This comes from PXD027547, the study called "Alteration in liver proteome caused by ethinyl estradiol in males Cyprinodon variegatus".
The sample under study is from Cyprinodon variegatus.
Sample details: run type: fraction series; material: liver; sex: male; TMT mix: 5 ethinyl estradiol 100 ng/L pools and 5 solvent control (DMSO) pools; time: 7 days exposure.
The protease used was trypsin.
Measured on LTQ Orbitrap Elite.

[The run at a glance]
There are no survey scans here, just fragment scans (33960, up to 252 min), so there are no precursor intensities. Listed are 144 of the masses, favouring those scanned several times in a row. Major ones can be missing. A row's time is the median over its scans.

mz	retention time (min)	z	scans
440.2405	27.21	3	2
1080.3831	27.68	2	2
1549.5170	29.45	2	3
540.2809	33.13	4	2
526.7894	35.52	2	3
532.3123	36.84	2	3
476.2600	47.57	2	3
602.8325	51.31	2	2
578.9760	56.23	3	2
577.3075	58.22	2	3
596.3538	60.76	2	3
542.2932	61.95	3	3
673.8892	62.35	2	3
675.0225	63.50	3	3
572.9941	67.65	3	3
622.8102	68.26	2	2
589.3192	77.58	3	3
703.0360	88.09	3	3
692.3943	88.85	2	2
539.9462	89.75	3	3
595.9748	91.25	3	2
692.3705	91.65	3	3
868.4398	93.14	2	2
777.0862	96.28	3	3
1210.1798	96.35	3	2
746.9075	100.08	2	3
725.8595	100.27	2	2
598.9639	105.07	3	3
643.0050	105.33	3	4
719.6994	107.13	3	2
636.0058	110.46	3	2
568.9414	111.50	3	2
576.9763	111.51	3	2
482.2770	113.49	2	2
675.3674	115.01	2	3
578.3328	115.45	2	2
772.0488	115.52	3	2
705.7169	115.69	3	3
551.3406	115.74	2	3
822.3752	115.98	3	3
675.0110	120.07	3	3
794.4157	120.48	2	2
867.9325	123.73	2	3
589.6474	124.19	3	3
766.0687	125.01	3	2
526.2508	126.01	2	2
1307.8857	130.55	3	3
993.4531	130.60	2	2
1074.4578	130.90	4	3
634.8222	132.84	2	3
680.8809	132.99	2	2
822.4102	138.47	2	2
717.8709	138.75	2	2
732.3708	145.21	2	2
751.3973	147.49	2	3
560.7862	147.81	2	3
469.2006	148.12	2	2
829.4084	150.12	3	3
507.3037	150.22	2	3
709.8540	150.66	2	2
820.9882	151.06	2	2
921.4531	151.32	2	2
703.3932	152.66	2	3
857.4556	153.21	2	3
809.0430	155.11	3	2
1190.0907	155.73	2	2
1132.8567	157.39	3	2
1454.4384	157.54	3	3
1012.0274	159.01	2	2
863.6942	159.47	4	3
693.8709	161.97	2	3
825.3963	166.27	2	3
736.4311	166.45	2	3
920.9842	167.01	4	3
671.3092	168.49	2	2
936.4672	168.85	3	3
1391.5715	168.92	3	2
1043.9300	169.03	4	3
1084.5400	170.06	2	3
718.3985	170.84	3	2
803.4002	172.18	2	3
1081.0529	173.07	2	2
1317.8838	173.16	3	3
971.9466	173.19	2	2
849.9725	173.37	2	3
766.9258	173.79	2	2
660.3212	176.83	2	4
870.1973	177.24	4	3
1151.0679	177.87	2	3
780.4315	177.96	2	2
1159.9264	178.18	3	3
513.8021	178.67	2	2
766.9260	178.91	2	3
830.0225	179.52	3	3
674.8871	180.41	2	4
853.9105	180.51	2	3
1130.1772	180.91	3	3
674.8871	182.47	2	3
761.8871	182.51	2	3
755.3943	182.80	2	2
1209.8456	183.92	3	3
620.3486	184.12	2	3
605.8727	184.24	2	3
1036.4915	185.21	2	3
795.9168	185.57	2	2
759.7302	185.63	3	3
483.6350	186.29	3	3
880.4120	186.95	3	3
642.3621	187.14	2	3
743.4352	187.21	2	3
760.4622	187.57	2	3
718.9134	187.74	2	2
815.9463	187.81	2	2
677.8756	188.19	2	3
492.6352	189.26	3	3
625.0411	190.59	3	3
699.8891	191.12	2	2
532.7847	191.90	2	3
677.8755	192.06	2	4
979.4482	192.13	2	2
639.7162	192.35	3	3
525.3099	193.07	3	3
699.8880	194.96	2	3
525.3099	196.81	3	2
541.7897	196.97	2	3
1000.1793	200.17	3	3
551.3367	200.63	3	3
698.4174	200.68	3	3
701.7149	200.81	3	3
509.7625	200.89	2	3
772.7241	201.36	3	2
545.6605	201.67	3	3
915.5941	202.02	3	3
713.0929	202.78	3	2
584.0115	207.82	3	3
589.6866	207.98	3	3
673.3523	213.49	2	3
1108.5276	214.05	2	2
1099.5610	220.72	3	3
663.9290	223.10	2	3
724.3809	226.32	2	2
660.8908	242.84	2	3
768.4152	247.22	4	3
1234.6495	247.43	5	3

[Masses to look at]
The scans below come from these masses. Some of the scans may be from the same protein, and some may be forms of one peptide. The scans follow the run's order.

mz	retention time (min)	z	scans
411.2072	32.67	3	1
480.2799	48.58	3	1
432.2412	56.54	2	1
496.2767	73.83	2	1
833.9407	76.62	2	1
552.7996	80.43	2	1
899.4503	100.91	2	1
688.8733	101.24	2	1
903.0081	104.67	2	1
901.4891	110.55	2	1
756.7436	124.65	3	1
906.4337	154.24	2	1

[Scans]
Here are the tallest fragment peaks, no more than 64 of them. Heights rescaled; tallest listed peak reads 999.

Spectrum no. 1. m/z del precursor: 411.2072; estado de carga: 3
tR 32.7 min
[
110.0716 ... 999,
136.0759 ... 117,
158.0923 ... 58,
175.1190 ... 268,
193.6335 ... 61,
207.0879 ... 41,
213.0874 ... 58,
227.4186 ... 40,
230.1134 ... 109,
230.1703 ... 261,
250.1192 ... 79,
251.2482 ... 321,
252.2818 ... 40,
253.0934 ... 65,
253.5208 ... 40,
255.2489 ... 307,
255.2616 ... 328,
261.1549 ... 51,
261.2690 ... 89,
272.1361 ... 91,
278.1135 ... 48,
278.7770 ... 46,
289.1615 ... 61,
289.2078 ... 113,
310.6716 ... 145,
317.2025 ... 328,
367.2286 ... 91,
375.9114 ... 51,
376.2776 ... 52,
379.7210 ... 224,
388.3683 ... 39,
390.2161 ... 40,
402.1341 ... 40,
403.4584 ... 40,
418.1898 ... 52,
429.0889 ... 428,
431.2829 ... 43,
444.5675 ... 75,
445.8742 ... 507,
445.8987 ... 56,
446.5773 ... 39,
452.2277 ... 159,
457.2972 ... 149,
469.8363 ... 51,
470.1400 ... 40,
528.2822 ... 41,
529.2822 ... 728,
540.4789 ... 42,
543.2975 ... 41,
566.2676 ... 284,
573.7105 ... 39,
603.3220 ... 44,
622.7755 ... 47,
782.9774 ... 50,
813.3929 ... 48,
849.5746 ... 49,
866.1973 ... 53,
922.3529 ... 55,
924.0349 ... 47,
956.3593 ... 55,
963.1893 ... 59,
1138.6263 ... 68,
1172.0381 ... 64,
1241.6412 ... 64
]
Identified fragments: {"y1 +R": 175.1190, "y2 +N": 289.1615, "y3 +Y": 452.2277, "y4 +N": 566.2676, "b1 +[TMT6plex]-S": 317.2025, "b3 +PD": 529.2822, "y1-NH3": 158.0923, "y2-NH3": 272.1361, "a1": 289.2078, "Imm-H": 110.0716, "Imm-Y": 136.0759, "whole tag": 230.1703}
Top hit: [TMT6plex]-SPDHNYNR
How sure: very likely
From: A kinase (PRKA) anchor protein 8-like (A0A3Q2CHT0)

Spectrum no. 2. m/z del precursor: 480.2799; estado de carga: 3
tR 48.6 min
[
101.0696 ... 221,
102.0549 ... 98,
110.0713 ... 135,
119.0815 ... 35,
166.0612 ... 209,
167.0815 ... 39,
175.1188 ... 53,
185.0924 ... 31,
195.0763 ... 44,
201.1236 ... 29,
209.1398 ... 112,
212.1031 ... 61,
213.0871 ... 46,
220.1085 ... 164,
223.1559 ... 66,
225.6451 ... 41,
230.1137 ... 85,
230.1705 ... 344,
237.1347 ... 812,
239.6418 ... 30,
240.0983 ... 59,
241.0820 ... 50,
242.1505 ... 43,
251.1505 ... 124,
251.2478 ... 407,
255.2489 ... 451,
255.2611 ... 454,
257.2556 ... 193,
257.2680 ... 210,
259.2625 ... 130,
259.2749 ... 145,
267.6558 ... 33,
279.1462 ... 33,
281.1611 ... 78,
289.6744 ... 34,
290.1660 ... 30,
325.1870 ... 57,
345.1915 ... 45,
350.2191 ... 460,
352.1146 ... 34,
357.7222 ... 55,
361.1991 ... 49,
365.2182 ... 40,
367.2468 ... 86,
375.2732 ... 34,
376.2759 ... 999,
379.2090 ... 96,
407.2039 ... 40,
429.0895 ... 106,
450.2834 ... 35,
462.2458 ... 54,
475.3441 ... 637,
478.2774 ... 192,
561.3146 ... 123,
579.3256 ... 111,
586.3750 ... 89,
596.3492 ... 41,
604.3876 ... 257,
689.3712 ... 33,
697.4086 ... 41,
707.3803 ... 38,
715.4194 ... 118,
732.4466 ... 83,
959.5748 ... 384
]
Identified fragments: {"y1 +K[TMT6plex]": 376.2759, "y2 +V": 475.3441, "y3 +E": 604.3876, "y4 +Q": 732.4466, "b2 +VH": 237.1347, "b3 +L": 350.2191, "b4 +Q": 478.2774, "b4^2+": 239.6418, "b5 +T": 579.3256, "b5^2+": 290.1660, "b6 +Q": 707.3803, "y3-H2O": 586.3750, "y4-NH3": 715.4194, "y4-H2O^2+": 357.7222, "b5-H2O": 561.3146, "b5-H2O^2+": 281.1611, "b6-H2O": 689.3712, "b6-H2O^2+": 345.1915, "a2": 209.1398, "a4": 450.2834, "int. QT-H2O": 212.1031, "int. HL-CO": 223.1559, "int. QT": 230.1137, "int. LQ": 242.1505, "int. HL": 251.1505, "int. HLQ": 379.2090, "Imm-Q": 101.0696, "Imm-E": 102.0549, "Imm-H": 110.0713, "whole tag": 230.1705}
Top hit: VHLQTQQEVK[TMT6plex]
How sure: near certain
From: Mitochondrial dicarboxylate carrier (A0A3Q2D7N2)

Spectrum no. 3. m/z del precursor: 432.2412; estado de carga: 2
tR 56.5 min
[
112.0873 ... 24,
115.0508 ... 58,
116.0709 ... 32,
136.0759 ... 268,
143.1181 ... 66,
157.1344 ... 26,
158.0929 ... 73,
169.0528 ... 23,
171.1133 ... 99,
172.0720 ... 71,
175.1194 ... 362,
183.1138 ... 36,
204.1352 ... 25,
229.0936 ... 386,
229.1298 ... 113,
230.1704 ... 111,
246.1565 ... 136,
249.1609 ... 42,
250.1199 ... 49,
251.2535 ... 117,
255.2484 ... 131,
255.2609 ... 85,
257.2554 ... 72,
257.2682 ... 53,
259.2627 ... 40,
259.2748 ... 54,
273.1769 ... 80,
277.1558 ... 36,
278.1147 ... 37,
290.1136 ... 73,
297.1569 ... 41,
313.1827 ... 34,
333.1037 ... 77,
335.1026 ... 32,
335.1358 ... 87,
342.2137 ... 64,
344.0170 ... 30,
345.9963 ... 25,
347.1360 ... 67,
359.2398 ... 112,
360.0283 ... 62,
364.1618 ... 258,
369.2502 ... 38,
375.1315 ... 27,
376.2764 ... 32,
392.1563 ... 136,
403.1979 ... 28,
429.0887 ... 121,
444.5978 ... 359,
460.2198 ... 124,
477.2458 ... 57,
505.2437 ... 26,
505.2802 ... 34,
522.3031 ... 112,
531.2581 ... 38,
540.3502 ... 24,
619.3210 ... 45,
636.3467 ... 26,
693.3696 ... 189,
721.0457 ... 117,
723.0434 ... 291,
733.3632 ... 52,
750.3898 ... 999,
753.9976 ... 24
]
Identified fragments: {"y1 +R": 175.1194, "y2 +A": 246.1565, "y3 +L": 359.2398, "y4 +Y": 522.3031, "y5 +N": 636.3467, "y6 +G": 693.3696, "y7 +G": 750.3898, "b2 +IG": 171.1133, "b5 +GNY": 505.2437, "y1-NH3": 158.0929, "y2-NH3": 229.1298, "y3-NH3": 342.2137, "y4-NH3": 505.2802, "y5-NH3": 619.3210, "y7-NH3": 733.3632, "a2": 143.1181, "a5": 477.2458, "int. GG": 115.0508, "int. GN": 172.0720, "int. GGN": 229.0936, "int. YL-CO": 249.1609, "int. NY-CO": 250.1199, "int. YL": 277.1558, "int. NY": 278.1147, "int. GNY": 335.1358, "int. GGNY": 392.1563, "Imm-R-NH3": 112.0873, "Imm-Y": 136.0759}
Top hit: IGGNYLAR
How sure: near certain
From: Aspartate aminotransferase (A0A3Q2FD41)

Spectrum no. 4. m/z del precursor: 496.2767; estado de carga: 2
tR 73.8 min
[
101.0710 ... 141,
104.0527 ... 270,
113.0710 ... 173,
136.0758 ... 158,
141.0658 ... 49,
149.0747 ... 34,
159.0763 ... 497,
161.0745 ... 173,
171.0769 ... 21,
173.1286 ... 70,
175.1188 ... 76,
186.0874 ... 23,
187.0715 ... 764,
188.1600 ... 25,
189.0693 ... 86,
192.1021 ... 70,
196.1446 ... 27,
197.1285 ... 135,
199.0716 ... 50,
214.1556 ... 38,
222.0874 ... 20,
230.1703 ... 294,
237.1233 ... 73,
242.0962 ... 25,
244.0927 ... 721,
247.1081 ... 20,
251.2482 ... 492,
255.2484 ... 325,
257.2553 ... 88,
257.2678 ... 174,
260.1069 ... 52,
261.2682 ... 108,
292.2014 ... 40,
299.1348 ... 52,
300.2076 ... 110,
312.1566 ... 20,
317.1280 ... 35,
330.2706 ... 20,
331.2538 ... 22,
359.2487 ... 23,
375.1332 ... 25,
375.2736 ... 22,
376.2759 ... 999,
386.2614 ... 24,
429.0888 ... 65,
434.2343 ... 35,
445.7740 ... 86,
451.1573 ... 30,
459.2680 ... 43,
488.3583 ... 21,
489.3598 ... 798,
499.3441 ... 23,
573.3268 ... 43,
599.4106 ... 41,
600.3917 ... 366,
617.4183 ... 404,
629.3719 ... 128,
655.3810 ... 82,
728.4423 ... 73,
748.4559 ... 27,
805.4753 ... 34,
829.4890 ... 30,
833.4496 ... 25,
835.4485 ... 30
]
Identified fragments: {"y1 +K[TMT6plex]": 376.2759, "y2 +L": 489.3598, "y3 +Q": 617.4183, "y4 +M": 748.4559, "y5 +G": 805.4753, "b2 +DA": 187.0715, "b3 +G": 244.0927, "b4 +M": 375.1332, "y1-NH3": 359.2487, "y3-H2O": 599.4106, "y3-NH3": 600.3917, "a2": 159.0763, "int. GM-CO": 161.0745, "int. GM": 189.0693, "int. MQ": 260.1069, "int. GMQ": 317.1280, "Imm-Q": 101.0710, "Imm-M": 104.0527, "whole tag": 230.1703}
Top hit: DAGMQLK[TMT6plex]
How sure: very likely
From: Aspartate aminotransferase (A0A3Q2FD41)

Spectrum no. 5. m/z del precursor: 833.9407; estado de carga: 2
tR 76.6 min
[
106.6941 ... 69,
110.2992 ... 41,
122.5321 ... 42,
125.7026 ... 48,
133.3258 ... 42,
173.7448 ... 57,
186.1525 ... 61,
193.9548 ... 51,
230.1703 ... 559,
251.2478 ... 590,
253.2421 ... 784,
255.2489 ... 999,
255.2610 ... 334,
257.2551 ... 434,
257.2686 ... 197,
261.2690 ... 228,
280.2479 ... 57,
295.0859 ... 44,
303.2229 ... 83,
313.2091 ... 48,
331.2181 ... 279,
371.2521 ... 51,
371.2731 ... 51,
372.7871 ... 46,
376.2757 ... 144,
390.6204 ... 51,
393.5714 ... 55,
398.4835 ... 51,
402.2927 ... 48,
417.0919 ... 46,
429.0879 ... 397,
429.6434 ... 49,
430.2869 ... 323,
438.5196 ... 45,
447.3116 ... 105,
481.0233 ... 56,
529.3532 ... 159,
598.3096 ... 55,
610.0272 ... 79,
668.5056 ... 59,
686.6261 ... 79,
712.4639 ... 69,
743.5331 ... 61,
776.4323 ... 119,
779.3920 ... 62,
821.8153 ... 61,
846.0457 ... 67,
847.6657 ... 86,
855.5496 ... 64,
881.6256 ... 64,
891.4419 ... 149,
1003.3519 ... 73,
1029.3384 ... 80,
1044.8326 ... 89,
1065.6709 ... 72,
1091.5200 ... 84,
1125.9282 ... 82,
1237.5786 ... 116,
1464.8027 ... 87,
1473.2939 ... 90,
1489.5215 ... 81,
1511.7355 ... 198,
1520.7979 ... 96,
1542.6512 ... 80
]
Identified fragments: {"y1 +K[TMT6plex]": 376.2757, "y2 +A": 447.3116, "y9": 1237.5786, "b1 +[TMT6plex]-T": 331.2181, "b2 +V": 430.2869, "b3 +V": 529.3532, "b6 +C[Carbamidomethyl]SD": 891.4419, "b8 +AE": 1091.5200, "a1": 303.2229, "a2": 402.2927, "whole tag": 230.1703}
Top hit: [TMT6plex]-TVVC[Carbamidomethyl]SDAEEAK[TMT6plex]
How sure: near certain
From: Aspartate aminotransferase (A0A3Q2FD41)

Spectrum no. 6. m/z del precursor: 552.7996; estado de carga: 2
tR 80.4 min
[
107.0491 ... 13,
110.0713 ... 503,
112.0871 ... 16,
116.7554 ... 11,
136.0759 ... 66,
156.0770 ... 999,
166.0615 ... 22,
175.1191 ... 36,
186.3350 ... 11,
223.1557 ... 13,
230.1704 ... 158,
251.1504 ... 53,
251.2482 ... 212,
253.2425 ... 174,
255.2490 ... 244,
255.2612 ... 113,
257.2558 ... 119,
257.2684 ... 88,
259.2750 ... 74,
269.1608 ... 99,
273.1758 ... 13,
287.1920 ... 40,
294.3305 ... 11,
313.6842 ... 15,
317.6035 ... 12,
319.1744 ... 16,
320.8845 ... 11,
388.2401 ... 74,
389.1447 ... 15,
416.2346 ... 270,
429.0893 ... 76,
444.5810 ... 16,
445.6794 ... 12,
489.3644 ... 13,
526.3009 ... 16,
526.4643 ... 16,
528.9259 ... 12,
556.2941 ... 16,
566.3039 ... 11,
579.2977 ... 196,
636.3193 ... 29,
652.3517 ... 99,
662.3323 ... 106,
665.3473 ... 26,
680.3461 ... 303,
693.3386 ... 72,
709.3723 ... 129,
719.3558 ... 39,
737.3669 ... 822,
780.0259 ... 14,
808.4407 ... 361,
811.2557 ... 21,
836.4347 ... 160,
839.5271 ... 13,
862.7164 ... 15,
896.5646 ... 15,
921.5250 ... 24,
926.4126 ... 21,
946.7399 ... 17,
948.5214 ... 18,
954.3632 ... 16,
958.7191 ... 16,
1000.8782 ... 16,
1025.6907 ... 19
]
Identified fragments: {"y1 +H": 156.0770, "y2 +L": 269.1608, "y5 +TGV": 526.3009, "b1 +[TMT6plex]-G": 287.1920, "b2 +E": 416.2346, "b3 +Y": 579.2977, "b4 +T": 680.3461, "b5 +G": 737.3669, "b6 +V": 836.4347, "y2-H2O": 251.1504, "b4-H2O": 662.3323, "b5-H2O": 719.3558, "a2": 388.2401, "a4": 652.3517, "a5": 709.3723, "a6": 808.4407, "Imm-H": 110.0713, "Imm-Y": 136.0759, "whole tag": 230.1704}
Top hit: [TMT6plex]-GEYTGVLH
How sure: near certain
From: Mitochondrial dicarboxylate carrier (A0A3Q2D7N2)

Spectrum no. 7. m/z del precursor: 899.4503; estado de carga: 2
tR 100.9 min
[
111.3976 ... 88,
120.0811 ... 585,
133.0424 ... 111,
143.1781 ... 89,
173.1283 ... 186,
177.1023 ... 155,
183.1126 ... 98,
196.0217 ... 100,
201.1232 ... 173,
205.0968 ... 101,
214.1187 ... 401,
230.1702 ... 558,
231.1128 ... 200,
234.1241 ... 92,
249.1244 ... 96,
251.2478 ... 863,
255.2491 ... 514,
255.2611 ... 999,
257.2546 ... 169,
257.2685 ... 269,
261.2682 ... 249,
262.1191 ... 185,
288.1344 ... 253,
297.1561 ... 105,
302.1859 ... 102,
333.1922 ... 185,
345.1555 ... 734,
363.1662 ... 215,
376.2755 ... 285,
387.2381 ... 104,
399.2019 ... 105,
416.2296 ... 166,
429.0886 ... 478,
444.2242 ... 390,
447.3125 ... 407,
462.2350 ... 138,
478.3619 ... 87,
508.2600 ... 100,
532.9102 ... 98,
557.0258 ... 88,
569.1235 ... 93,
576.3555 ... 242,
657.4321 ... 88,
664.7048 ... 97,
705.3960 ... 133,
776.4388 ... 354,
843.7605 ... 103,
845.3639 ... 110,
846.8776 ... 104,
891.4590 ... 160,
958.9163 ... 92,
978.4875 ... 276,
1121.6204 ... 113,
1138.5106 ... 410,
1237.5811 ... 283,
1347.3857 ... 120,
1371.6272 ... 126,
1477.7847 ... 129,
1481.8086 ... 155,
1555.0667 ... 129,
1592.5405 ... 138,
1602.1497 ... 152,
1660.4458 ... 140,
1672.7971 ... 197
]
Relative to scan 5, the neutral mass is about 131.02 Da heavier. Recurring here: scan 5's y1, y2 and y9. Shifted by that mass: that scan's b1 to 462.2350 (b5 here).
Identified fragments: {"y1 +K[TMT6plex]": 376.2755, "y2 +A": 447.3125, "y3 +E": 576.3555, "y4 +E": 705.3960, "y5 +A": 776.4388, "y6 +D": 891.4590, "y7 +S": 978.4875, "y8 +C[Carbamidomethyl]": 1138.5106, "y9 +V": 1237.5811, "b3 +VGG": 214.1187, "b5 +FT": 462.2350, "b5-H2O": 444.2242, "int. GGF": 262.1191, "int. GGFT": 363.1662, "Imm-F": 120.0811, "Imm-C(cam)": 133.0424, "whole tag": 230.1702}
Top hit: VGGFTVVC[Carbamidomethyl]SDAEEAK[TMT6plex]
How sure: near certain
From: Aspartate aminotransferase (A0A3Q2FD41)

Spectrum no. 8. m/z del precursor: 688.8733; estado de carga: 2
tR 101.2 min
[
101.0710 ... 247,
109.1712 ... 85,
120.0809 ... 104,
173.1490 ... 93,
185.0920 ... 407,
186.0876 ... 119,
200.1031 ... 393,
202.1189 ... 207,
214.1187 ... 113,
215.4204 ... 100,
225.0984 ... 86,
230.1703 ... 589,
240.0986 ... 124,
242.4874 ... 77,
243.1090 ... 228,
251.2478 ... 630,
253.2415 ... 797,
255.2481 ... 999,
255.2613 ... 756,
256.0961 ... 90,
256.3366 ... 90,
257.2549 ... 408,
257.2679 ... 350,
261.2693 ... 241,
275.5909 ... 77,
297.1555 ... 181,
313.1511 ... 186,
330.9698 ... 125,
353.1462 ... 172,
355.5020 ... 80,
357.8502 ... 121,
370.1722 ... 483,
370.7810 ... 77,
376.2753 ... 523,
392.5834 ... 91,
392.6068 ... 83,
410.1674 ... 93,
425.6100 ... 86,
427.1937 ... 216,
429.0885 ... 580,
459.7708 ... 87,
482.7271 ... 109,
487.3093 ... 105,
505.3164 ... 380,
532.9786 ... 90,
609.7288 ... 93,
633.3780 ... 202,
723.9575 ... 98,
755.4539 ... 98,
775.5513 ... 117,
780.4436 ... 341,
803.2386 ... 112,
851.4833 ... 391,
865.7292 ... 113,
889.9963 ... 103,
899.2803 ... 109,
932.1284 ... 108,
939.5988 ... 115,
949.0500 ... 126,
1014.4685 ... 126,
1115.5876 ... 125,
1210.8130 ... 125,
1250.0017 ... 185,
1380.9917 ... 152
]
Identified fragments: {"y1 +K[TMT6plex]": 376.2753, "y2 +E": 505.3164, "y3 +Q": 633.3780, "y4 +F": 780.4436, "y5 +A": 851.4833, "b2 +[Acetyl]-AA": 185.0920, "b3 +Q": 313.1511, "b4 +G": 370.1722, "b5 +G": 427.1937, "y2-H2O": 487.3093, "b4-NH3": 353.1462, "b5-NH3": 410.1674, "int. GGV": 214.1187, "int. QGG": 243.1090, "Imm-Q": 101.0710, "Imm-F": 120.0809, "whole tag": 230.1703}
Top hit: [Acetyl]-AAQGGVAFQEK[TMT6plex]
How sure: near certain
From: Coiled-coil-helix-coiled-coil-helix domain containing 1 (A0A3Q2CR93)

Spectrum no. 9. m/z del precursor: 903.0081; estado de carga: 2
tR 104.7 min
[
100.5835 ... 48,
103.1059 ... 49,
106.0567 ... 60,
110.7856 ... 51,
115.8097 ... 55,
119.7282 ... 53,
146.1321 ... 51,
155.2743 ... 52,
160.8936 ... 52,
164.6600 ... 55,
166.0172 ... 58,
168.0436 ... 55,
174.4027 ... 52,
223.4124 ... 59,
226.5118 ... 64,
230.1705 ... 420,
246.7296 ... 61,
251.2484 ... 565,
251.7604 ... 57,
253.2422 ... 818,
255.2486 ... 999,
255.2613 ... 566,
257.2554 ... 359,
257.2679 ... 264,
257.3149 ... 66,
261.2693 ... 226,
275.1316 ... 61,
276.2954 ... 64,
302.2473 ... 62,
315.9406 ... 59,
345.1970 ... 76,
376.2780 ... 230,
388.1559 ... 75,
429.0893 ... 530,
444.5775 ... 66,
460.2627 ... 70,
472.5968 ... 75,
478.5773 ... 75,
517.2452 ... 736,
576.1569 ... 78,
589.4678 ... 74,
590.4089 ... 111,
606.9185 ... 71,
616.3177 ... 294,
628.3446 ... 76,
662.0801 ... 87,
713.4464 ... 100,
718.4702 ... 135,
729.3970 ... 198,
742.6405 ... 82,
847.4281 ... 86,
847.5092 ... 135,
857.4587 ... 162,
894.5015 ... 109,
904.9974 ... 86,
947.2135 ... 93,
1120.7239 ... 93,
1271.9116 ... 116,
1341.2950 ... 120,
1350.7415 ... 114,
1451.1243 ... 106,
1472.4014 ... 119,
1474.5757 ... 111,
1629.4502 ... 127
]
Identified fragments: {"y1 +K[TMT6plex]": 376.2780, "y3 +TL": 590.4089, "y5 +GA": 718.4702, "y6 +E": 847.5092, "b1 +[TMT6plex]-D": 345.1970, "b3 +GD": 517.2452, "b4 +V": 616.3177, "b5 +I": 729.3970, "b6 +Q": 857.4587, "parent-NH3^2+": 894.5015, "whole tag": 230.1705}
Top hit: [TMT6plex]-DGDVIQTEGATLK[TMT6plex]
How sure: near certain
From: Endoribonuclease LACTB2 (A0A3Q2DAD5)

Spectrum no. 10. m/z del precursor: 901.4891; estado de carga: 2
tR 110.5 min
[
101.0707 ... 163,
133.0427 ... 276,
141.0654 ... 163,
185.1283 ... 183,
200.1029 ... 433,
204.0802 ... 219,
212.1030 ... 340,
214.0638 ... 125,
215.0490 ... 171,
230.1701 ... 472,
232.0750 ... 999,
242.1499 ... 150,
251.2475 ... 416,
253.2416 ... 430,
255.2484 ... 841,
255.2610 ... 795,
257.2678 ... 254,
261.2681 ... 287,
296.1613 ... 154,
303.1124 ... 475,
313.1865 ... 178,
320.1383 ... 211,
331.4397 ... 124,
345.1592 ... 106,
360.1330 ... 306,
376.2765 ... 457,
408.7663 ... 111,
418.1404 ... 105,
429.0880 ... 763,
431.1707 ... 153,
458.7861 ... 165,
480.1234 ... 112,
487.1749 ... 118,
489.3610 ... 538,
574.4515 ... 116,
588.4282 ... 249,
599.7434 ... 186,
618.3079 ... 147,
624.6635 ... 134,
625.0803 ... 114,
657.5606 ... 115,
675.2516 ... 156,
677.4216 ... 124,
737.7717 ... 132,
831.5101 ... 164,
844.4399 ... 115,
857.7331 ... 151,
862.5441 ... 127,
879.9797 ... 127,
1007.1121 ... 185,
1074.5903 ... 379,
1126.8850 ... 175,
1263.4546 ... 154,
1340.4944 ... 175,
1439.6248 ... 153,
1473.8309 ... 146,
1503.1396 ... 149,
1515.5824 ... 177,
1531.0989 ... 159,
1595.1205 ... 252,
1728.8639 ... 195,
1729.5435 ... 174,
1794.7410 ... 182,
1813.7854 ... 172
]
Identified fragments: {"y1 +K[TMT6plex]": 376.2765, "y2 +L": 489.3610, "y3 +V": 588.4282, "y5 +NE": 831.5101, "y8 +GAD": 1074.5903, "b2 +AC[Carbamidomethyl]": 232.0750, "b3 +A": 303.1124, "b4 +Q": 431.1707, "b2-H2O": 214.0638, "a2": 204.0802, "int. ALG": 242.1499, "int. AQL": 313.1865, "int. C[Carbamidomethyl]AQ": 360.1330, "Imm-Q": 101.0707, "Imm-C(cam)": 133.0427, "whole tag": 230.1701}
Top hit: AC[Carbamidomethyl]AQLALGADNEVLK[TMT6plex]
How sure: near certain
From: Aspartate aminotransferase (A0A3Q2FD41)

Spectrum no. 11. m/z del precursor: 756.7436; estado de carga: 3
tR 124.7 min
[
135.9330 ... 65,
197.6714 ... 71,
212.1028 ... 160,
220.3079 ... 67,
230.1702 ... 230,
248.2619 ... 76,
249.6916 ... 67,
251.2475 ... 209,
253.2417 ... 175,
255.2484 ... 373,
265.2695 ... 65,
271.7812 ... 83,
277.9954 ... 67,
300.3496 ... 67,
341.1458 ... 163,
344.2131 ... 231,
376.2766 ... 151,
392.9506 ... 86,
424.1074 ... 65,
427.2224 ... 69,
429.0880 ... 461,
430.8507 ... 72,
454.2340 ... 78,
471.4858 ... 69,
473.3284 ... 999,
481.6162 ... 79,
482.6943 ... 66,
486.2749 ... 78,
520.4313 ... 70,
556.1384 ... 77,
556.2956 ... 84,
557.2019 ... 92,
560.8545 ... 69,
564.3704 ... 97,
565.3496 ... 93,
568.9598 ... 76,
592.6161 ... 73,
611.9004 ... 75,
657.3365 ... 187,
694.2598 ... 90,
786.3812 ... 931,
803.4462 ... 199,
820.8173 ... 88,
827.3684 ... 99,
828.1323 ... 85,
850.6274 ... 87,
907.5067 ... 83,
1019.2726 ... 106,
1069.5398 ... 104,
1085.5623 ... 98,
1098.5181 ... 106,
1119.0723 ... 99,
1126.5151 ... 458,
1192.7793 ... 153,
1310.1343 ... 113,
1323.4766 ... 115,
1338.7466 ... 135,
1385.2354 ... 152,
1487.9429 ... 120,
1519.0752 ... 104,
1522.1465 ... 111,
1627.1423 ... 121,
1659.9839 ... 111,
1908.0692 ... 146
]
Identified fragments: {"y1 +K[TMT6plex]": 376.2766, "y2 +P": 473.3284, "y6": 803.4462, "b1 +[TMT6plex]-N": 344.2131, "b3 +PD": 556.2956, "b4 +T": 657.3365, "b5 +E": 786.3812, "b9": 1126.5151, "int. PGG": 212.1028, "int. EPGG": 341.1458, "whole tag": 230.1702}
Top hit: [TMT6plex]-NPDTEPGGELLLGGTDPK[TMT6plex]
How sure: very likely
From: Cathepsin D (A0A3Q2FFT0)

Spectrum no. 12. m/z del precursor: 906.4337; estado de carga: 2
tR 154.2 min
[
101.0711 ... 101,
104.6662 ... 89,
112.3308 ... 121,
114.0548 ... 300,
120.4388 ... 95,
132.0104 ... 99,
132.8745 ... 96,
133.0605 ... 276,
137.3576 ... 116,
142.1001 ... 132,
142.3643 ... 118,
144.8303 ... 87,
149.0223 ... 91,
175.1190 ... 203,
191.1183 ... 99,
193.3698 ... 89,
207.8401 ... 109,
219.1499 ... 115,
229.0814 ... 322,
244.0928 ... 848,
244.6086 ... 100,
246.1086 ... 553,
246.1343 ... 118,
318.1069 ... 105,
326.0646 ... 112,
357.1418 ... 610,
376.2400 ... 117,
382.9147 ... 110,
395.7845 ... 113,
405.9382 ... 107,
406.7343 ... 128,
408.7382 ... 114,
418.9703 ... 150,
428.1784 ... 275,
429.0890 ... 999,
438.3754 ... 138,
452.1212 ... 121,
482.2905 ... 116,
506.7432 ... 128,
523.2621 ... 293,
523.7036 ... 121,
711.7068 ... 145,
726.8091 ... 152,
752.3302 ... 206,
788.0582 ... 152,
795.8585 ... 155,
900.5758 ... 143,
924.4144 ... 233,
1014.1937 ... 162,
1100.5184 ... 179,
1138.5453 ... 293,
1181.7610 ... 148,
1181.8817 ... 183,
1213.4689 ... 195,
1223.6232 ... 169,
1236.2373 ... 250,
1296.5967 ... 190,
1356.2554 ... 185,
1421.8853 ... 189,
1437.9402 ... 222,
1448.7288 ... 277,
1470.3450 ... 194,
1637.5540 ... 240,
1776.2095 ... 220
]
Identified fragments: {"y1 +R": 175.1190, "y4 +NYA": 523.2621, "y6 +ND": 752.3302, "y8 +AT": 924.4144, "y10 +TL": 1138.5453, "b1 +[Acetyl]-A": 114.0548, "b2 +D": 229.0814, "b3 +Q": 357.1418, "b4 +A": 428.1784, "Imm-Q": 101.0711}
Top hit: [Acetyl]-ADQAFVTLATNDNYAR
How sure: near certain
From: glycogenin glucosyltransferase (A0A3Q2G089)

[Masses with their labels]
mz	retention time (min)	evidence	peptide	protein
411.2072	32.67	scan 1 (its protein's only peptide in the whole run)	[TMT6plex]-SPDHNYNR	A kinase (PRKA) anchor protein 8-like (A0A3Q2CHT0) (rests on one peptide)
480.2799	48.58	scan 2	VHLQTQQEVK[TMT6plex]	Mitochondrial dicarboxylate carrier (A0A3Q2D7N2)
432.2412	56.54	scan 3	IGGNYLAR	Aspartate aminotransferase (A0A3Q2FD41)
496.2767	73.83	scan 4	DAGMQLK[TMT6plex]	Aspartate aminotransferase (A0A3Q2FD41)
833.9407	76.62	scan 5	[TMT6plex]-TVVC[Carbamidomethyl]SDAEEAK[TMT6plex]	Aspartate aminotransferase (A0A3Q2FD41)
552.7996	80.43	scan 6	[TMT6plex]-GEYTGVLH	Mitochondrial dicarboxylate carrier (A0A3Q2D7N2)
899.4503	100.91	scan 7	VGGFTVVC[Carbamidomethyl]SDAEEAK[TMT6plex]	Aspartate aminotransferase (A0A3Q2FD41)
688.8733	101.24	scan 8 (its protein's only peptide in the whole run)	[Acetyl]-AAQGGVAFQEK[TMT6plex]	Coiled-coil-helix-coiled-coil-helix domain containing 1 (A0A3Q2CR93) (rests on one peptide)
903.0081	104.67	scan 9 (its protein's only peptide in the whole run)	[TMT6plex]-DGDVIQTEGATLK[TMT6plex]	Endoribonuclease LACTB2 (A0A3Q2DAD5) (rests on one peptide)
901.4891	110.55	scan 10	AC[Carbamidomethyl]AQLALGADNEVLK[TMT6plex]	Aspartate aminotransferase (A0A3Q2FD41)
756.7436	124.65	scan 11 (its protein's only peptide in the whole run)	[TMT6plex]-NPDTEPGGELLLGGTDPK[TMT6plex]	Cathepsin D (A0A3Q2FFT0) (rests on one peptide)
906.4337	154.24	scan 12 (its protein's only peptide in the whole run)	[Acetyl]-ADQAFVTLATNDNYAR	glycogenin glucosyltransferase (A0A3Q2G089) (rests on one peptide)

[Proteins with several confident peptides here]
- Scans 2 and 6: 2 peptides of Mitochondrial dicarboxylate carrier (A0A3Q2D7N2). These scans cover residues 31-40 and 231-238 of its 286 residues.
- Scans 3, 4, 5, 7 and 10: 5 peptides of Aspartate aminotransferase (A0A3Q2FD41). These scans cover residues 106-120, 138-145, 169-175 and 286-300 of its 428 residues.